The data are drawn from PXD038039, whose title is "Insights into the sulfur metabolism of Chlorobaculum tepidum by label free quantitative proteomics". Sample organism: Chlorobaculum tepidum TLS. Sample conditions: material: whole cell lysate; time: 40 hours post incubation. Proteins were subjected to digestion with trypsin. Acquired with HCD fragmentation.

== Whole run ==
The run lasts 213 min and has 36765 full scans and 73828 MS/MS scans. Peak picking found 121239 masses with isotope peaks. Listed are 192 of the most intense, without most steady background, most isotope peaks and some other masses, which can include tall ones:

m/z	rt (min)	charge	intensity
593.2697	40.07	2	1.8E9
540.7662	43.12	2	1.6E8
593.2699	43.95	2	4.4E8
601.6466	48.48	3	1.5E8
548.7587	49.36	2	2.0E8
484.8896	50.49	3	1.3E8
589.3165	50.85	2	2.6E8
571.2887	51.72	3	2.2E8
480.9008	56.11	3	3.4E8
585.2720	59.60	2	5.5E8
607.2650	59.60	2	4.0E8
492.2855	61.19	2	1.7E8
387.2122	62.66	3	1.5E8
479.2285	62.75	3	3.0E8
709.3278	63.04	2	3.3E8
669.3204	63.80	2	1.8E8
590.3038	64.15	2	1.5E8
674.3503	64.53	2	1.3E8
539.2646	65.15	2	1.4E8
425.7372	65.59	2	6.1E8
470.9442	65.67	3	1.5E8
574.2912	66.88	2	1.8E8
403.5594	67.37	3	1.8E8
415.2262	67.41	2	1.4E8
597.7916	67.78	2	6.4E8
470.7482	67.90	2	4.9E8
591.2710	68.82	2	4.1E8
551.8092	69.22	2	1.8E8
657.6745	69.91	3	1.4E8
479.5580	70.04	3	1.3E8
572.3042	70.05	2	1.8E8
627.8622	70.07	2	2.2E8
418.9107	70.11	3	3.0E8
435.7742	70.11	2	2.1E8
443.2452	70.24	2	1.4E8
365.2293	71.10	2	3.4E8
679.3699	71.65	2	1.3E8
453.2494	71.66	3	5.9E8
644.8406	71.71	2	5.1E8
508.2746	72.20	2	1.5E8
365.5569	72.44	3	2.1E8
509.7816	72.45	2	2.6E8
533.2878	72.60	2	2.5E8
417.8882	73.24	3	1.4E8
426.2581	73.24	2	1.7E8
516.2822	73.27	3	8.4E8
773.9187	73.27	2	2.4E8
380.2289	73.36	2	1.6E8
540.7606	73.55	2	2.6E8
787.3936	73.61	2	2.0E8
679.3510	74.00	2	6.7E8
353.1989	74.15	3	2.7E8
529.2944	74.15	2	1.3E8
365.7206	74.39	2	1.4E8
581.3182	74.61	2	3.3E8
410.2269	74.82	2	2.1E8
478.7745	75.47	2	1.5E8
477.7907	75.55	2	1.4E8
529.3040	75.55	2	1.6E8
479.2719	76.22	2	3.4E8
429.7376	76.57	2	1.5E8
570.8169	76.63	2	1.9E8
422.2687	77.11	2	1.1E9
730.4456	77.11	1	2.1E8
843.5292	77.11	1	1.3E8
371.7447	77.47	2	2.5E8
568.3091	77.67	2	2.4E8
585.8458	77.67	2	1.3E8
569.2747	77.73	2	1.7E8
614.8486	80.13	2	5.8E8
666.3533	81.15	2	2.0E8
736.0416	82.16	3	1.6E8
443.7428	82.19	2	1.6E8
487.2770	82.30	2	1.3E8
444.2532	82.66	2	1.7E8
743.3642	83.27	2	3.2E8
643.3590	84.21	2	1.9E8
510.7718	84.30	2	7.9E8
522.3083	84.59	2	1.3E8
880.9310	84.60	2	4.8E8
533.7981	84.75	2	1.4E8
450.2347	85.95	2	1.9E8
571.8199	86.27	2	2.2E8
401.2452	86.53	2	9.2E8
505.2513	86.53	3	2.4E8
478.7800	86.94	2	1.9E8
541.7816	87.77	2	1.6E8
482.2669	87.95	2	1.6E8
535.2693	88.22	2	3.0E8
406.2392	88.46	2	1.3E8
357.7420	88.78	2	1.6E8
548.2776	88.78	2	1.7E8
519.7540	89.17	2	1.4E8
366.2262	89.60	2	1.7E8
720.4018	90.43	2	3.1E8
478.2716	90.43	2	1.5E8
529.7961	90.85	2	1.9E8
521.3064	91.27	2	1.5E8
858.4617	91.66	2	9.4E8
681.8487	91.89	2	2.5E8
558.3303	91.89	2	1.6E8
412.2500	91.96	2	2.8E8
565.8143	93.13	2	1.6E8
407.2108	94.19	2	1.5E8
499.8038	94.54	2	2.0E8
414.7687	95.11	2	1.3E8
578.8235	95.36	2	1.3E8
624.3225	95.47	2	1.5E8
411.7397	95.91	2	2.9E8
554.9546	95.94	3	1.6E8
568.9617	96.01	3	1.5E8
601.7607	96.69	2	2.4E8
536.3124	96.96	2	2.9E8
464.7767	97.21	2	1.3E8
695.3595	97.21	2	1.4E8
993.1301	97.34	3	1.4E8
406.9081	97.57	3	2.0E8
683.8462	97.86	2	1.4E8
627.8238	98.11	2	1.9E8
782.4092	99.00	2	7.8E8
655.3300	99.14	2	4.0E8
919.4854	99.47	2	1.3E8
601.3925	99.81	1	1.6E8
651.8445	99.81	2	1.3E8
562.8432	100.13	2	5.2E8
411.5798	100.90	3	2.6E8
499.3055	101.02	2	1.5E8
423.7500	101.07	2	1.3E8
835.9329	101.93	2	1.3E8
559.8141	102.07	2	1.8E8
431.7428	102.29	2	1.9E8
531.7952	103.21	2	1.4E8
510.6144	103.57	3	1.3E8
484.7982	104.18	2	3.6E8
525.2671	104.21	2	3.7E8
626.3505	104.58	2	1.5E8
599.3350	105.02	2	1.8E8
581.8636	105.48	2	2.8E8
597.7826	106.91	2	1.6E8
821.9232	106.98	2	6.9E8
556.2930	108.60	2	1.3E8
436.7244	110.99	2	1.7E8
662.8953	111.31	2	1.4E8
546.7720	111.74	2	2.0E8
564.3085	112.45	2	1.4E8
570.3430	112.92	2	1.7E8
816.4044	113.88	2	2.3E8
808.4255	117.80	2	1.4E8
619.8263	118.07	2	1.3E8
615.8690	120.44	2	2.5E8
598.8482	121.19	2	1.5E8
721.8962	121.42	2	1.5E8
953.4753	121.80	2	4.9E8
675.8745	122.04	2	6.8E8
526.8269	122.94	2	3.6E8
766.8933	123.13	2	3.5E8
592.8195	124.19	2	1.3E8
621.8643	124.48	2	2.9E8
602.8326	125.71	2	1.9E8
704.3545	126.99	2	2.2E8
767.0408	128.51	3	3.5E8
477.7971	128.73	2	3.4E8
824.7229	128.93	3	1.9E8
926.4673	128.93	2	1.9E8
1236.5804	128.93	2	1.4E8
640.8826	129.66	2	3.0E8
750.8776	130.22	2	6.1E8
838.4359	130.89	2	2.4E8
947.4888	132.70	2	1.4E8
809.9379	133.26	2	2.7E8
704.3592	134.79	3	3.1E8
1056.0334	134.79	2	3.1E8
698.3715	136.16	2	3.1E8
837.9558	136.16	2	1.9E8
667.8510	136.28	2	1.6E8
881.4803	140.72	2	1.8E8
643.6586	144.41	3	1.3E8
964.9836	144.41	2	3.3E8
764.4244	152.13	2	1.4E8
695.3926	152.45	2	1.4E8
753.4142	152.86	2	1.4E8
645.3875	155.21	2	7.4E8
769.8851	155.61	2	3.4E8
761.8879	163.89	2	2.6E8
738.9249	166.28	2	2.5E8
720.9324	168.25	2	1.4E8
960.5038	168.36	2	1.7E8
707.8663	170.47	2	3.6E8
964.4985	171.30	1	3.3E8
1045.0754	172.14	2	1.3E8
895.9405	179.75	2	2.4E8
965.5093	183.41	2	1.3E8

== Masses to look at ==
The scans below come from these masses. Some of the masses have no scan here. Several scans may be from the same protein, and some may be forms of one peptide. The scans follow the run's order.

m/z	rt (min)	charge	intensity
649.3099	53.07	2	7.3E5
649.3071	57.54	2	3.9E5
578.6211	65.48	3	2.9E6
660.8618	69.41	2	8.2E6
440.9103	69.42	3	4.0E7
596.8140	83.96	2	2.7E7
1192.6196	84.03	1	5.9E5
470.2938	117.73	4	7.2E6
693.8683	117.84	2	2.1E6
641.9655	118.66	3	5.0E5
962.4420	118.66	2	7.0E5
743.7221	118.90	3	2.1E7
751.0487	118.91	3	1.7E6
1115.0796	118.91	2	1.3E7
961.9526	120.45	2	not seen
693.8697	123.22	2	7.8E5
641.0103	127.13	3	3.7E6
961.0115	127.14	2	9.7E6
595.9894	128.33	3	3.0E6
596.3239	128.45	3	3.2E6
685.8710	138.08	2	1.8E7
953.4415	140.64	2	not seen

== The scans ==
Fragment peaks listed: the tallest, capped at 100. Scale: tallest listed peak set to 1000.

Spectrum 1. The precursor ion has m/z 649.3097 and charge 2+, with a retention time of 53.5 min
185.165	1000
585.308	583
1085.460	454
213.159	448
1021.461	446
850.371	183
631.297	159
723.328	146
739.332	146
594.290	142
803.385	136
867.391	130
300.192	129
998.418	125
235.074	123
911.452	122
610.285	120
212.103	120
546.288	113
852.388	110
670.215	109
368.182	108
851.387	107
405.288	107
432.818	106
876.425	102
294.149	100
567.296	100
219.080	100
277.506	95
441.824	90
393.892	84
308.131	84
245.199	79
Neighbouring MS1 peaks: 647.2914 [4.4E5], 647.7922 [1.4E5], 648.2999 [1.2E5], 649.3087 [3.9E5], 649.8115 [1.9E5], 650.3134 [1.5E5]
Shortlist:
1) VLSMQESQTM[Oxidation]K (confident)
Marked peaks:
| m/z | ion |
|---|---|
| 185.165 | a2 |
| 1085.460 | y9 |
| 213.159 | b2 |
| 1021.461 | y9-CH4SO |
| 850.371 | y7-NH3 |
| 739.332 | y6 |
| 803.385 | y7-CH4SO |
| 867.391 | y7 |
| 300.192 | b3 |
| 998.418 | y8 |
| 610.285 | y5 |
| 546.288 | y5-CH4SO |
| 294.149 | y2 |
| 219.080 | SM internal |

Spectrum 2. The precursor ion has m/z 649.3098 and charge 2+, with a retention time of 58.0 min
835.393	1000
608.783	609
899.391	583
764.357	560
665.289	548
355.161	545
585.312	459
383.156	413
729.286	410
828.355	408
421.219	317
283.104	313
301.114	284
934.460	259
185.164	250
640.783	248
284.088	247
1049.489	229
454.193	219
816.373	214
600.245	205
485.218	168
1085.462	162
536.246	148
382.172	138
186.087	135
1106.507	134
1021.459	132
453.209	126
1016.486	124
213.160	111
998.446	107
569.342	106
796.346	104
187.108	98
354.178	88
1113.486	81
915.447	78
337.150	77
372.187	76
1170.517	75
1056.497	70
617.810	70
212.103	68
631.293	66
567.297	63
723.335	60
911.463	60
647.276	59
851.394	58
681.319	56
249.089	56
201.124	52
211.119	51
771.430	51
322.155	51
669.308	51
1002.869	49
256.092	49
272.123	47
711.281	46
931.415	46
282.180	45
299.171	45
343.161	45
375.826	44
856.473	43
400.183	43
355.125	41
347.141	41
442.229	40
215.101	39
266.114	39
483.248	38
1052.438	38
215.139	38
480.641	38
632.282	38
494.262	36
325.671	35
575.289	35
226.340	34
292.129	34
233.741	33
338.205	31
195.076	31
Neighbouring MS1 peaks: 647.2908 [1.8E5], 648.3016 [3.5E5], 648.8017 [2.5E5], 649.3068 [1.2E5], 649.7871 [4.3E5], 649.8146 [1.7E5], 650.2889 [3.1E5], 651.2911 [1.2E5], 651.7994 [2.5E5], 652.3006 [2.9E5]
Shortlist:
1) VLSM[Oxidation]QESQTMK (probable)
Marked peaks:
| m/z | ion |
|---|---|
| 185.164 | a2 |
| 1085.462 | y9 |
| 1021.459 | y9-CH4SO |
| 213.160 | b2 |
| 723.335 | y6 |
| 851.394 | y7 |
| 282.180 | b3-H2O |
| 575.289 | b5 |
Probable co-eluting peptide: QGDVAVEDYM[Oxidation]R (2+, m/z 649.79): b2 186.087, b3 301.114, y2 322.155, b4 400.183, y3 485.218, y4 600.245, y5 729.286, y6 828.355, y7 899.391, y9 1113.486, y10 1170.517

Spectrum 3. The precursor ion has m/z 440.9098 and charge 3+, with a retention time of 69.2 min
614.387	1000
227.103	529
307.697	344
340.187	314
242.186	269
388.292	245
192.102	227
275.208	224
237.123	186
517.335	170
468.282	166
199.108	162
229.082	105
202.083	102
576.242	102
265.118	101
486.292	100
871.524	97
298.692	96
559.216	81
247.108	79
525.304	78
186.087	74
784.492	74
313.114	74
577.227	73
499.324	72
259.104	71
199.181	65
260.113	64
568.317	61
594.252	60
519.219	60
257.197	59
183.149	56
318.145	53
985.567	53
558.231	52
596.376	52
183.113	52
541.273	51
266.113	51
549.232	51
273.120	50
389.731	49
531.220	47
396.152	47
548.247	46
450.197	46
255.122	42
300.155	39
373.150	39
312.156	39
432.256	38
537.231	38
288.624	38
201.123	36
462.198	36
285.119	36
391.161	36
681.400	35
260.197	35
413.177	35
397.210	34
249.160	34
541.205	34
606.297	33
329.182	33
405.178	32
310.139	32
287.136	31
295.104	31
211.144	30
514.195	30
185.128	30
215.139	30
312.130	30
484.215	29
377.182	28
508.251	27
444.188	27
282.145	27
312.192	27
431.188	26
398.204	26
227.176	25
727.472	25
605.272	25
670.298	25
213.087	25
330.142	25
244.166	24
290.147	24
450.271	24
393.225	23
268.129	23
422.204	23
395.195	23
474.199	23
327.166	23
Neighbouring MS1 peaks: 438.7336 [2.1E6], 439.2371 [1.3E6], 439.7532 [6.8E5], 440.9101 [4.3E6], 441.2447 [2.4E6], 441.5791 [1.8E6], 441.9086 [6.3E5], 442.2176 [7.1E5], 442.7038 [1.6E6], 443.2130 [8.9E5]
Shortlist:
1) YTANSGIPELKK (confident)
Marked peaks:
| m/z | ion |
|---|---|
| 614.387 | y5 |
| 227.103 | PE internal |
| 307.697 | y5 2+ |
| 340.187 | IPE internal |
| 242.186 | LK internal |
| 388.292 | y3 |
| 275.208 | y2 |
| 237.123 | a2 |
| 517.335 | y4 |
| 468.282 | PELK internal |
| 199.108 | PE-CO internal |
| 202.083 | NS internal |
| 576.242 | b6-H2O |
| 265.118 | b2 |
| 871.524 | y8 |
| 298.692 | y5-H2O 2+ |
| 247.108 | b2-H2O |
| 186.087 | AN internal |
| 784.492 | y7 |
| 577.227 | b6-NH3 |
| 499.324 | y4-H2O |
| 259.104 | NSG internal |
| 594.252 | b6 |
| 519.219 | b5-H2O |
| 257.197 | y2-H2O |
| 183.149 | IP-CO internal |
| 318.145 | b3-H2O |
| 985.567 | y9 |
| 596.376 | y5-H2O |
| 273.120 | ANS internal |
| 450.197 | b4 |
| 537.231 | b5 |
| 397.210 | GIPE internal |
| 287.136 | TAN internal |
| 211.144 | IP internal |
| 727.472 | y6 |
| 330.142 | ANSG internal |
| 422.204 | a4 |

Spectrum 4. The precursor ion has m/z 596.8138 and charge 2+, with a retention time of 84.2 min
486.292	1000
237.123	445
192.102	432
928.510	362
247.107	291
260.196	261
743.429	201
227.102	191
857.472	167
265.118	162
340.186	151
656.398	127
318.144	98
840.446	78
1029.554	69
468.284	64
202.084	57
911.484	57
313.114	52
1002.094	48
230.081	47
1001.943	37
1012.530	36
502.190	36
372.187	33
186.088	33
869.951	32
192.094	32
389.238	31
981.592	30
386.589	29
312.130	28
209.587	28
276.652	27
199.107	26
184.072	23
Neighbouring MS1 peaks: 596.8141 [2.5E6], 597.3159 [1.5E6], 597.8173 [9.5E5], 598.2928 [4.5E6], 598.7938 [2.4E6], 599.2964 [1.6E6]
Compared with scan 3, the neutral mass is about 128.09 Da lighter. Shared peaks include that scan's b2. Shifted by that mass: that scan's y3 to 260.196 (y2 here), y4 to 389.238 (y3 here), y5 to 486.292 (y4 here), y7 to 656.398 (y6 here), y8 to 743.429 (y7 here).
Shortlist:
1) YTANSGIPELK (confident)
Marked peaks:
| m/z | ion |
|---|---|
| 486.292 | y4 |
| 237.123 | a2 |
| 928.510 | y9 |
| 247.107 | b2-H2O |
| 260.196 | y2 |
| 743.429 | y7 |
| 227.102 | PE internal |
| 857.472 | y8 |
| 265.118 | b2 |
| 340.186 | IPE internal |
| 656.398 | y6 |
| 318.144 | b3-H2O |
| 840.446 | y8-NH3 |
| 1029.554 | y10 |
| 468.284 | y4-H2O |
| 911.484 | y9-NH3 |
| 1012.530 | y10-NH3 |
| 372.187 | NSGI internal |
| 186.088 | AN internal |
| 389.238 | y3 |
| 199.107 | PE-CO internal |

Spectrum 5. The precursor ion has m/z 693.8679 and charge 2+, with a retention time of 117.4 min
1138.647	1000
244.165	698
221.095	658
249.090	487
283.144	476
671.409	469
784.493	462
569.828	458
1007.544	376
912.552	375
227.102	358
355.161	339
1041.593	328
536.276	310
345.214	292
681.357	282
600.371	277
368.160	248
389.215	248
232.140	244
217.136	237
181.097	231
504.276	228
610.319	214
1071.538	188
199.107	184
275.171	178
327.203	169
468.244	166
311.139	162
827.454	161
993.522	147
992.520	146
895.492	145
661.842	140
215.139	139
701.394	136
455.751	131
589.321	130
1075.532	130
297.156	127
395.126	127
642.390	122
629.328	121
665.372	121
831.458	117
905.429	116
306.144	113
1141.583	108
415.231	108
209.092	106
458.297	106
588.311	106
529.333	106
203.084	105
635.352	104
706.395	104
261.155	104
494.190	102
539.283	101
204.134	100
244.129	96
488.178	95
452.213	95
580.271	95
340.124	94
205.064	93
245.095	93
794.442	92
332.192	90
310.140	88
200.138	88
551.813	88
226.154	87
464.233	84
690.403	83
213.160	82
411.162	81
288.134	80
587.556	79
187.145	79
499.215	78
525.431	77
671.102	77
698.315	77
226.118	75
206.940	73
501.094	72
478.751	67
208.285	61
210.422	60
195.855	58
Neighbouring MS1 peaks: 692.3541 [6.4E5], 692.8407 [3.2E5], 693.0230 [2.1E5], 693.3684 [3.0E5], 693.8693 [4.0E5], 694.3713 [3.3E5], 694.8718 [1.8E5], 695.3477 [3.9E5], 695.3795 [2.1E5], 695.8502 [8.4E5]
Shortlist:
1) M[Oxidation]TPEQLAAAITPK (confident)
Marked peaks:
| m/z | ion |
|---|---|
| 1138.647 | y11 |
| 244.165 | y2 |
| 221.095 | a2 |
| 249.090 | b2 |
| 671.409 | y7 |
| 784.493 | y8 |
| 569.828 | y11 2+ |
| 912.552 | y9 |
| 355.161 | PEQ internal |
| 1041.593 | y10 |
| 345.214 | y3 |
| 600.371 | y6 |
| 610.319 | PEQLAA internal |
| 327.203 | y3-H2O |
| 468.244 | PEQL internal |
| 458.297 | y4 |
| 529.333 | y5 |
| 539.283 | PEQLA internal |
| 226.154 | y2-H2O |
| 698.315 | b6-H2O |

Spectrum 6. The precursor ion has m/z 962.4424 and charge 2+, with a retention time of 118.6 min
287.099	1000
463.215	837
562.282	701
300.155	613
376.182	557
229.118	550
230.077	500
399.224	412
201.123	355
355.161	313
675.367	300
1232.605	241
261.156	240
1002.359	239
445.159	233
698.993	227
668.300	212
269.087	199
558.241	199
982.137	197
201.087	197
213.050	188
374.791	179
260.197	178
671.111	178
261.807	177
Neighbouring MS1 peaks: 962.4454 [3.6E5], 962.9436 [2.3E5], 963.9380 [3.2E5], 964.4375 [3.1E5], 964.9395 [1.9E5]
Shortlist:
1) DNGLEYAEDEIIVSN[Deamidated]GGK (probable)
Marked peaks:
| m/z | ion |
|---|---|
| 287.099 | b3 |
| 463.215 | y5 |
| 562.282 | y6 |
| 300.155 | GLE internal |
| 376.182 | y4 |
| 230.077 | b2 |
| 675.367 | y7 |
| 1232.605 | y12 |
| 261.156 | y3 |
| 445.159 | AEDE internal |
| 269.087 | b3-H2O |
| 201.087 | AE internal |
| 213.050 | b2-NH3 |

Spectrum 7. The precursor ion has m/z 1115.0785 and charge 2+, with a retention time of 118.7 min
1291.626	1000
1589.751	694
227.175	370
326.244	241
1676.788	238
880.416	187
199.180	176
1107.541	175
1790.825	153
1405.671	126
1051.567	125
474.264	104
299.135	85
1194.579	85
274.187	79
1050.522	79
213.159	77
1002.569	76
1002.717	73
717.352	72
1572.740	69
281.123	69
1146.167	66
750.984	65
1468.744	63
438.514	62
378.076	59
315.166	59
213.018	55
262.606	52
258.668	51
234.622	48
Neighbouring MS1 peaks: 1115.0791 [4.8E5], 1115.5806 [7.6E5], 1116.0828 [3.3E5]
Shortlist:
1) ILVLNSPSNPSGAVYNEAEVR (confident)
Marked peaks:
| m/z | ion |
|---|---|
| 1291.626 | y12 |
| 1589.751 | y15 |
| 227.175 | b2 |
| 326.244 | b3 |
| 1676.788 | y16 |
| 880.416 | y7 |
| 199.180 | a2 |
| 1107.541 | y10 |
| 1790.825 | y17 |
| 1405.671 | y13 |
| 474.264 | y4 |
| 299.135 | NSP internal |
| 1194.579 | y11 |
| 274.187 | y2 |
| 1050.522 | y9 |
| 213.159 | LV internal |
| 717.352 | y6 |
| 1572.740 | y15-NH3 |
| 281.123 | NSP-H2O internal |
| 315.166 | LNS internal |

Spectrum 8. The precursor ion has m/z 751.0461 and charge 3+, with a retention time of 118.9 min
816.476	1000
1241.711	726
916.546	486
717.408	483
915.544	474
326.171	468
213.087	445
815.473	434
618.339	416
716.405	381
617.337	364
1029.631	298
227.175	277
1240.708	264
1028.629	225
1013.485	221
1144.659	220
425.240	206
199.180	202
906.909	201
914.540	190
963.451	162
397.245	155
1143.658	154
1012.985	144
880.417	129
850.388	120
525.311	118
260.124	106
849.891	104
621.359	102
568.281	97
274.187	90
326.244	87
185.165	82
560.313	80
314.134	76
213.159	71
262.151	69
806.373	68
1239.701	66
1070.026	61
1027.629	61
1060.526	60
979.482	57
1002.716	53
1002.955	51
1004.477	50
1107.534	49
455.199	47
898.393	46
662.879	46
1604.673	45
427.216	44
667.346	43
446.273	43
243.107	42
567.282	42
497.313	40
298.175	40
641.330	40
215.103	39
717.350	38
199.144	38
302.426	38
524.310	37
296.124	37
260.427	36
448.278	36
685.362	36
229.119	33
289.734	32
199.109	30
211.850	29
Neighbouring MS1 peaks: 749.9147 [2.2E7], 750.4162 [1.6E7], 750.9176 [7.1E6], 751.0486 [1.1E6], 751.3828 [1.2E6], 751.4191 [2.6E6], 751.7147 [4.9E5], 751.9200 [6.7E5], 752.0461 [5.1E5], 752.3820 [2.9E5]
Shortlist: none found

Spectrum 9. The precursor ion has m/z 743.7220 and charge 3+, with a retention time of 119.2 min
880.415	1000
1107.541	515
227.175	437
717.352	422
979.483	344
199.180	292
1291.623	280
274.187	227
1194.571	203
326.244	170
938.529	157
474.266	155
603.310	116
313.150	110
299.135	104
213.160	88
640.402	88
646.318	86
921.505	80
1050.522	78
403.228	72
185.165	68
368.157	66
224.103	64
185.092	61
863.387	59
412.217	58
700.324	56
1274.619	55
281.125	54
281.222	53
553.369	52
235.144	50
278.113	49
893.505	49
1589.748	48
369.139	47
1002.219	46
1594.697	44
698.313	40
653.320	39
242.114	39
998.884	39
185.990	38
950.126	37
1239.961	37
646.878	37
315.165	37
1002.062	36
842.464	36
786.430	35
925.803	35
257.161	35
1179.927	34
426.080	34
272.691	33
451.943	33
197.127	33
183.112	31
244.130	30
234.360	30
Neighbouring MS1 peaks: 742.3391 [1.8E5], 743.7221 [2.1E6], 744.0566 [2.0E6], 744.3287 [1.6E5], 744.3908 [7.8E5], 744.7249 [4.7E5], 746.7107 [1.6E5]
Same neutral mass as scan 7, at another charge. The peaks in common include that scan's y4, y6, y7, y9, y10, y11, y12 and y15.
Shortlist:
1) ILVLNSPSNPSGAVYNEAEVR (confident)
Marked peaks:
| m/z | ion |
|---|---|
| 880.415 | y7 |
| 1107.541 | y10 |
| 227.175 | b2 |
| 717.352 | y6 |
| 979.483 | y8 |
| 199.180 | a2 |
| 1291.623 | y12 |
| 274.187 | y2 |
| 1194.571 | y11 |
| 326.244 | b3 |
| 938.529 | b9 |
| 474.266 | y4 |
| 603.310 | y5 |
| 313.150 | PSGA internal |
| 299.135 | NSP internal |
| 213.160 | LV internal |
| 640.402 | b6 |
| 646.318 | y12 2+ |
| 921.505 | b9-NH3 |
| 1050.522 | y9 |
| 403.228 | y3 |
| 185.165 | LV-CO internal |
| 224.103 | PSG-H2O internal |
| 185.092 | SP internal |
| 863.387 | y7-NH3 |
| 412.217 | LNSP internal |
| 700.324 | y6-NH3 |
| 281.125 | NSP-H2O internal |
| 553.369 | b5 |
| 278.113 | YN internal |
| 1589.748 | y15 |
| 242.114 | PSG internal |
| 315.165 | LNS internal |
| 257.161 | y2-NH3 |

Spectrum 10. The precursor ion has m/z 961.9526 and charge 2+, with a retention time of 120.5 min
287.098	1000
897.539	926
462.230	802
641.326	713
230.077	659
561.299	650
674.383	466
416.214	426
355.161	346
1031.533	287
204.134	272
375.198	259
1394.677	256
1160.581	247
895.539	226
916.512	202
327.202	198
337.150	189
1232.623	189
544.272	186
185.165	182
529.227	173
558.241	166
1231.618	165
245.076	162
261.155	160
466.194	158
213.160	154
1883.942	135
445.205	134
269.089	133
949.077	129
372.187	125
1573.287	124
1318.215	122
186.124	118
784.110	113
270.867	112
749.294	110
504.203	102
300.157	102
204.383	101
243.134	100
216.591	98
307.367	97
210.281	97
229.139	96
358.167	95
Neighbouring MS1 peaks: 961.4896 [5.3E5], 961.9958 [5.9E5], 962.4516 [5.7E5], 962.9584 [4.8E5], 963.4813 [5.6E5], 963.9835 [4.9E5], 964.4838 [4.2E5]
Compared with scan 6, the neutral mass is about 0.98 Da lighter. Shared peaks include that scan's b2, b3 and y3. Moved by the same mass: scan 6's y4 to 375.198, y5 to 462.230, y6 to 561.299, y7 to 674.383, y12 to 1231.618.
Shortlist:
1) DNGLEYAEDEIIVSNGGK (confident)
Marked peaks:
| m/z | ion |
|---|---|
| 287.098 | b3 |
| 462.230 | y5 |
| 230.077 | b2 |
| 561.299 | y6 |
| 674.383 | y7 |
| 1031.533 | y10 |
| 204.134 | y2 |
| 375.198 | y4 |
| 1394.677 | y13 |
| 1160.581 | y11 |
| 916.512 | y9 |
| 1232.623 | y12 13C |
| 544.272 | y6-NH3 |
| 185.165 | IV-CO internal |
| 529.227 | b5 |
| 1231.618 | y12 |
| 245.076 | ED internal |
| 261.155 | y3 |
| 213.160 | IV internal |
| 445.205 | y5-NH3 |
| 269.089 | b3-H2O |
| 186.124 | y2-H2O |
| 300.157 | GLE internal |
| 243.134 | LE internal |

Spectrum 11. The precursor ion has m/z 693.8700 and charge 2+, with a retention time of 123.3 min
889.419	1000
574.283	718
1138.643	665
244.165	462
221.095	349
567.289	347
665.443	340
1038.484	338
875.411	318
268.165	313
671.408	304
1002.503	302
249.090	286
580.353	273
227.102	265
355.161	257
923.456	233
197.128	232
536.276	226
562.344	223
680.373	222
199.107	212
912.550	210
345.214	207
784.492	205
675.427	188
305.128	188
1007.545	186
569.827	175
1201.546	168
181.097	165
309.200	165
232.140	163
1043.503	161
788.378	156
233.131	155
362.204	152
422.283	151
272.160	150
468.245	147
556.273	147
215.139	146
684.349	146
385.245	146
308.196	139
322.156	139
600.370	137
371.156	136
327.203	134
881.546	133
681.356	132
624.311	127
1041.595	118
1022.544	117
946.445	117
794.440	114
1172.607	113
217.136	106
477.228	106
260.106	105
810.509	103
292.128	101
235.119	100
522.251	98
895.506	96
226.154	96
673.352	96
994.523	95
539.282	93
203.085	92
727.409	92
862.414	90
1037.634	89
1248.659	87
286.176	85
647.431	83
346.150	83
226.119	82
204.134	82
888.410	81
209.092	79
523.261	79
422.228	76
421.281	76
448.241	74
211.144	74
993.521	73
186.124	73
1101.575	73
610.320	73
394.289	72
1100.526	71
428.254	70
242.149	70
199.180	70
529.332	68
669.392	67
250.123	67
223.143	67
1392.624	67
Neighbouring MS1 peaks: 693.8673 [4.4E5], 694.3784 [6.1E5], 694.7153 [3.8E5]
Same precursor as scan 5, but 6 min later. Shared peaks include scan 5's y5, y6, y7, y8, y9, y10, y11 and y11 2+.
Shortlist:
1) M[Oxidation]TPEQLAAAITPK (confident)
Marked peaks:
| m/z | ion |
|---|---|
| 1138.643 | y11 |
| 244.165 | y2 |
| 221.095 | a2 |
| 268.165 | AIT-H2O internal |
| 671.408 | y7 |
| 249.090 | b2 |
| 355.161 | PEQ internal |
| 912.550 | y9 |
| 345.214 | y3 |
| 784.492 | y8 |
| 569.827 | y11 2+ |
| 468.245 | PEQL internal |
| 600.370 | y6 |
| 327.203 | y3-H2O |
| 1041.595 | y10 |
| 226.154 | y2-H2O |
| 539.282 | PEQLA internal |
| 286.176 | AIT internal |
| 610.320 | PEQLAA internal |
| 529.332 | y5 |

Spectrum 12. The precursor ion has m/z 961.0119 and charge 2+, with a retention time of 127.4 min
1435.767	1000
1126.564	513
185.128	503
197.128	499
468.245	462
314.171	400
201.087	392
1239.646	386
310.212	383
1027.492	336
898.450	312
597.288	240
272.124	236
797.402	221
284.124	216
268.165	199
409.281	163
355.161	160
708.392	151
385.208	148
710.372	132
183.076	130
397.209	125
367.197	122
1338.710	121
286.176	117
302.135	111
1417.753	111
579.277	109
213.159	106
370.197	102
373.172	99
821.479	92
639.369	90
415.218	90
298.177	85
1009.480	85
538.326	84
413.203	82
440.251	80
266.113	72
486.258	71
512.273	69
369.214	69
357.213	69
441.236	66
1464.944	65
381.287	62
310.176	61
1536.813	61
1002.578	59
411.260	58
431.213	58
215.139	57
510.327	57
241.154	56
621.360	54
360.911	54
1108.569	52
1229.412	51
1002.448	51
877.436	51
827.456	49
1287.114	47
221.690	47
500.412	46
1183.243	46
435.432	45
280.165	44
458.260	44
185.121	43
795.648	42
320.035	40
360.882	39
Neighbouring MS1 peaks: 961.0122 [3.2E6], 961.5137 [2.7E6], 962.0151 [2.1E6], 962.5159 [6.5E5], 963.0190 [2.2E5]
Shortlist:
1) LAEATPVIVETSIETGYK (confident)
Marked peaks:
| m/z | ion |
|---|---|
| 1435.767 | y13 |
| 1126.564 | y10 |
| 185.128 | b2 |
| 197.128 | PV internal |
| 468.245 | y4 |
| 314.171 | b3 |
| 201.087 | AE internal |
| 1239.646 | y11 |
| 310.212 | PVI internal |
| 1027.492 | y9 |
| 898.450 | y8 |
| 597.288 | y5 |
| 272.124 | AEA internal |
| 797.402 | y7 |
| 284.124 | EAT-H2O internal |
| 409.281 | PVIV internal |
| 385.208 | b4 |
| 710.372 | y6 |
| 183.076 | AE-H2O internal |
| 367.197 | y3 |
| 1338.710 | y12 |
| 286.176 | a3 |
| 302.135 | EAT internal |
| 1417.753 | y13-H2O |
| 579.277 | y5-H2O |
| 213.159 | VI internal |
| 373.172 | AEAT internal |
| 639.369 | PVIVET internal |
| 298.177 | TPV internal |
| 1009.480 | y9-H2O |
| 538.326 | PVIVE internal |
| 486.258 | b5 |
| 369.214 | ATPV internal |
| 357.213 | a4 |
| 310.176 | y2 |
| 1536.813 | y14 |
| 411.260 | TPVI internal |
| 431.213 | ETSI internal |
| 280.165 | TPV-H2O internal |
| 458.260 | a5 |

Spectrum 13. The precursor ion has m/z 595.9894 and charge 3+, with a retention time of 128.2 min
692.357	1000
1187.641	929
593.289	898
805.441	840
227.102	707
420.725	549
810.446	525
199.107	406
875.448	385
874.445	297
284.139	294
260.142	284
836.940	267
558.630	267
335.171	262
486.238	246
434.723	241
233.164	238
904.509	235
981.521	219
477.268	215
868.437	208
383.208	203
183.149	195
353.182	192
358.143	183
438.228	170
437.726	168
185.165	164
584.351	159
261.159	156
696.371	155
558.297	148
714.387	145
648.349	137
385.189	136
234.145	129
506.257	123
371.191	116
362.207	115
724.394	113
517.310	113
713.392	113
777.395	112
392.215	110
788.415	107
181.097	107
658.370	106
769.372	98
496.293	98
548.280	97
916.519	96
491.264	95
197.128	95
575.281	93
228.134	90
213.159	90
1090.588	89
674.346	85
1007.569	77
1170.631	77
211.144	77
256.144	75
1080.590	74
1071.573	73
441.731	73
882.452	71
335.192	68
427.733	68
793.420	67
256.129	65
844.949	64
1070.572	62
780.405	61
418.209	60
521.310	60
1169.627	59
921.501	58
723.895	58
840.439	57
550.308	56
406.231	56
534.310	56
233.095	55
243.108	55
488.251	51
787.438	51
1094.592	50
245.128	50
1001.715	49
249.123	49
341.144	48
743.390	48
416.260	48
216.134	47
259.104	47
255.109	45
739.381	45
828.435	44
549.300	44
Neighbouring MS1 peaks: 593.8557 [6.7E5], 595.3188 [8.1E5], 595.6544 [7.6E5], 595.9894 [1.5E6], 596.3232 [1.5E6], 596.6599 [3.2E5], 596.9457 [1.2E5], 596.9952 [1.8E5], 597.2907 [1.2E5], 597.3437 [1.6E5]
Shortlist:
1) IPEMKPWVIVSNGTSK (confident)
Marked peaks:
| m/z | ion |
|---|---|
| 692.357 | y7 |
| 1187.641 | y11 |
| 593.289 | y6 |
| 805.441 | y8 |
| 836.940 | y15 2+ |
| 558.630 | y15 3+ 13C |
| 486.238 | PEMK internal |
| 904.509 | y9 |
| 981.521 | b8 |
| 383.208 | PWV internal |
| 183.149 | a2 |
| 358.143 | PEM internal |
| 696.371 | b6 |
| 558.297 | y15 3+ |
| 234.145 | y2 |
| 506.257 | y5 |
| 392.215 | y4 |
| 788.415 | y14 2+ |
| 658.370 | y12 2+ |
| 769.372 | PEMKPW internal |
| 496.293 | PWVI internal |
| 491.264 | b8 2+ |
| 575.281 | y6-H2O |
| 1090.588 | y10 |
| 674.346 | y7-H2O |
| 1170.631 | y11-H2O 13C |
| 211.144 | b2 |
| 441.731 | b7 2+ |
| 882.452 | b7 |
| 335.192 | y3 |
| 1169.627 | y11-H2O |
| 723.895 | y13 2+ |
| 488.251 | y5-H2O |
| 787.438 | y8-H2O |
| 216.134 | y2-H2O |
| 259.104 | SNG internal |
Probable co-eluting peptide: LFTPGPTPVPENVM[Oxidation]LR (3+, m/z 595.32): b2 261.159, b3 362.207, y4 534.310, y5 648.349, y6 777.395, y7 874.445, y9 1070.572

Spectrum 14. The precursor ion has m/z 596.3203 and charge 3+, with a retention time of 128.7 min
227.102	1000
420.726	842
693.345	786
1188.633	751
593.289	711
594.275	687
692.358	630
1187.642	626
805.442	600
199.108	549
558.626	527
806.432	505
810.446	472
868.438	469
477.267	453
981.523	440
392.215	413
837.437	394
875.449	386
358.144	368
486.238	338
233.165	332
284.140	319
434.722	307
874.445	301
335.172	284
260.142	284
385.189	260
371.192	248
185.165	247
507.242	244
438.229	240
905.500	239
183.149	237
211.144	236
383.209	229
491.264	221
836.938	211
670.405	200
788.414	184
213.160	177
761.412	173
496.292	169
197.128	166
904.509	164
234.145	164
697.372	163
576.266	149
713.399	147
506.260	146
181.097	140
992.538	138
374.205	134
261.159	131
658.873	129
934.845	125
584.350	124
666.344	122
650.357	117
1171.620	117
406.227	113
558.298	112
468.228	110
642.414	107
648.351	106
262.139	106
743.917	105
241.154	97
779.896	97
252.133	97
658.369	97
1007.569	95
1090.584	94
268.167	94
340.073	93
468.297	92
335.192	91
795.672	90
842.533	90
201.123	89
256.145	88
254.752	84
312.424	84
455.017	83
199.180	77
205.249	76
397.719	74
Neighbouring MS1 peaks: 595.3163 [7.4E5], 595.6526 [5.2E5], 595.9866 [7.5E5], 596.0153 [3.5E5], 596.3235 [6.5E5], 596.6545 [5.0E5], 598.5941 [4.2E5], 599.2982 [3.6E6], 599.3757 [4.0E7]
Relative to scan 13, this peptide measures about 0.99 Da heavier. The peaks in common include scan 13's b2, b8, b8 2+, y2, y3 and y4. Shifted by that mass: that scan's y5 to 507.242, y6 to 594.275, y7 to 693.345, y8 to 806.432, y9 to 905.500.
Shortlist:
1) IPEMKPWVIVSN[Deamidated]GTSK (probable)
2) IPEMKPWVIVSNGTSK isolated at M+1 (unlikely)
Either deamidation, or the instrument picked a heavier isotope.
Marked peaks (best match):
| m/z | ion |
|---|---|
| 693.345 | y7 |
| 1188.633 | y11 |
| 594.275 | y6 |
| 558.626 | y15 3+ |
| 806.432 | y8 |
| 981.523 | b8 |
| 392.215 | y4 |
| 837.437 | y15 2+ |
| 358.144 | PEM internal |
| 486.238 | PEMK internal |
| 507.242 | y5 |
| 905.500 | y9 |
| 183.149 | a2 |
| 211.144 | b2 |
| 383.209 | PWV internal |
| 491.264 | b8 2+ |
| 788.414 | y8-H2O |
| 496.292 | PWVI internal |
| 234.145 | y2 |
| 576.266 | y6-H2O |
| 374.205 | y4-H2O |
| 658.873 | y12 2+ |
| 650.357 | y12-NH3 2+ |
| 1171.620 | y11-NH3 |
| 779.896 | y14-H2O 2+ |
| 335.192 | y3 |

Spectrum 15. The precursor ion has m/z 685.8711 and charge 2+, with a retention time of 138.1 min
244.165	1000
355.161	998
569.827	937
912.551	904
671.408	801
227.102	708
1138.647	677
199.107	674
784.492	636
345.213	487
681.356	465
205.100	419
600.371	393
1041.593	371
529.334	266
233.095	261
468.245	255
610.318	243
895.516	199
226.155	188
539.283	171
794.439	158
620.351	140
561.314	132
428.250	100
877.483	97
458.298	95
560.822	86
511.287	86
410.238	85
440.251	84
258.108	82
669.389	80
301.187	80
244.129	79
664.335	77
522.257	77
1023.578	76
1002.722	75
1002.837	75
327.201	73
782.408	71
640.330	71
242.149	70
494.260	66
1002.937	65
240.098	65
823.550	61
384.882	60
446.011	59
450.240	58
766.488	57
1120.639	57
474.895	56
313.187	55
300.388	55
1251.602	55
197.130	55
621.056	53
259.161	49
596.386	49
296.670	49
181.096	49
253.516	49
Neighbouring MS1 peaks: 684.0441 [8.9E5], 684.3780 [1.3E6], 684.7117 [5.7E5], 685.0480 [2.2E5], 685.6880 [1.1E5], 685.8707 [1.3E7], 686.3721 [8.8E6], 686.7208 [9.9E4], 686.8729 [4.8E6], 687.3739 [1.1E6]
Relative to scan 5, the neutral mass is about 15.99 Da lighter. The peaks in common include that scan's y5, y6, y7, y8, y9, y10, y11 and y11 2+. Shifted by that mass: that scan's b2 to 233.095.
Shortlist:
1) MTPEQLAAAITPK (confident)
Marked peaks:
| m/z | ion |
|---|---|
| 244.165 | y2 |
| 355.161 | PEQ internal |
| 569.827 | y11 2+ |
| 912.551 | y9 |
| 671.408 | y7 |
| 227.102 | PE internal |
| 1138.647 | y11 |
| 199.107 | TP internal |
| 784.492 | y8 |
| 345.213 | y3 |
| 205.100 | a2 |
| 600.371 | y6 |
| 1041.593 | y10 |
| 529.334 | y5 |
| 233.095 | b2 |
| 468.245 | PEQL internal |
| 610.318 | PEQLAA internal |
| 895.516 | y9-NH3 |
| 226.155 | y2-H2O |
| 539.283 | PEQLA internal |
| 620.351 | y12 2+ |
| 561.314 | y11-NH3 2+ |
| 458.298 | y4 |
| 560.822 | y11-H2O 2+ |
| 258.108 | EQ internal |
| 1023.578 | y10-H2O |
| 327.201 | y3-H2O |
| 242.149 | QL internal |
| 240.098 | EQ-H2O internal |
| 766.488 | y8-H2O |
| 1120.639 | y11-H2O |
| 313.187 | QLA internal |
| 181.096 | TP-H2O internal |

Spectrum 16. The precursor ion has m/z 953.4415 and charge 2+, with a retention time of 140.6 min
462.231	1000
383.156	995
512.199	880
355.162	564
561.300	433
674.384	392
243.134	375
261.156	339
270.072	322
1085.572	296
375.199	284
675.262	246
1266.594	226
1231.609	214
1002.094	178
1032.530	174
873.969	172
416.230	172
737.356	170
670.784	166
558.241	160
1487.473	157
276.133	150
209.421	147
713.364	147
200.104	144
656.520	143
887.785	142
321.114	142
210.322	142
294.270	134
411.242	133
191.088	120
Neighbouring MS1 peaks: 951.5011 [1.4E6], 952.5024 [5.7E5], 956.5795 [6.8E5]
Compared with scan 10, the neutral mass is about 17.02 Da lighter. Shared peaks include that scan's y3, y4, y5, y6, y7 and y12. Moved by the same mass: that scan's b3 to 270.072, b5 to 512.199.
Shortlist:
1) DN[Ammonia-loss]GLEYAEDEIIVSNGGK (likely)
Marked peaks:
| m/z | ion |
|---|---|
| 462.231 | y5 |
| 383.156 | b4 |
| 512.199 | b5 |
| 355.162 | a4 |
| 561.300 | y6 |
| 674.384 | y7 |
| 243.134 | LE internal |
| 261.156 | y3 |
| 270.072 | b3 |
| 375.199 | y4 |
| 675.262 | b6 |
| 1231.609 | y12 |

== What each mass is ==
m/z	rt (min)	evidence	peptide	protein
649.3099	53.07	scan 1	VLSMQESQTM[Oxidation]K	CT0966
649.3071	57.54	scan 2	VLSM[Oxidation]QESQTMK	CT0966
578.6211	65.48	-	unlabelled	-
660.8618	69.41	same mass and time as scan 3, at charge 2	YTANSGIPELKK	CT0966
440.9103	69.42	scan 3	YTANSGIPELKK	CT0966
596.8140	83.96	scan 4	YTANSGIPELK	CT0966
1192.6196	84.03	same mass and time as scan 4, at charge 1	YTANSGIPELK	CT0966
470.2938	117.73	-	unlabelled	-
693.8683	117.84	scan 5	M[Oxidation]TPEQLAAAITPK	CT0966
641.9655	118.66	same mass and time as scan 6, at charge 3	DNGLEYAEDEIIVSN[Deamidated]GGK	CT0966
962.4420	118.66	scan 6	DNGLEYAEDEIIVSN[Deamidated]GGK	CT0966
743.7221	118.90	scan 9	ILVLNSPSNPSGAVYNEAEVR	CT0966
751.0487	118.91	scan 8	unlabelled	-
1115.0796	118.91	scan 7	ILVLNSPSNPSGAVYNEAEVR	CT0966
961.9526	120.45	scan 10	DNGLEYAEDEIIVSNGGK	CT0966
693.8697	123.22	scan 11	M[Oxidation]TPEQLAAAITPK	CT0966
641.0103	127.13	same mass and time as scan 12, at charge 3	LAEATPVIVETSIETGYK	CT0966
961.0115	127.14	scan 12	LAEATPVIVETSIETGYK	CT0966
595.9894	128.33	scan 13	IPEMKPWVIVSNGTSK	CT0966
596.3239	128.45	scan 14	IPEMKPWVIVSN[Deamidated]GTSK	CT0966
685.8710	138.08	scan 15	MTPEQLAAAITPK	CT0966
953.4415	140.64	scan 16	DN[Ammonia-loss]GLEYAEDEIIVSNGGK (uncertain)	CT0966, if the peptide is right

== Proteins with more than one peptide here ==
- Scans 1, 2, 3, 4, 5, 6, 7, 9, 10, 11, 12, 13, 14 and 15: 8 peptides of Aspartate/prephenate aminotransferase (CT0966, Q8KDS8). These scans cover residues 14-24, 70-81, 90-107, 140-170, 173-193 and 228-243 of its 400 residues. Scan 16 may belong here too.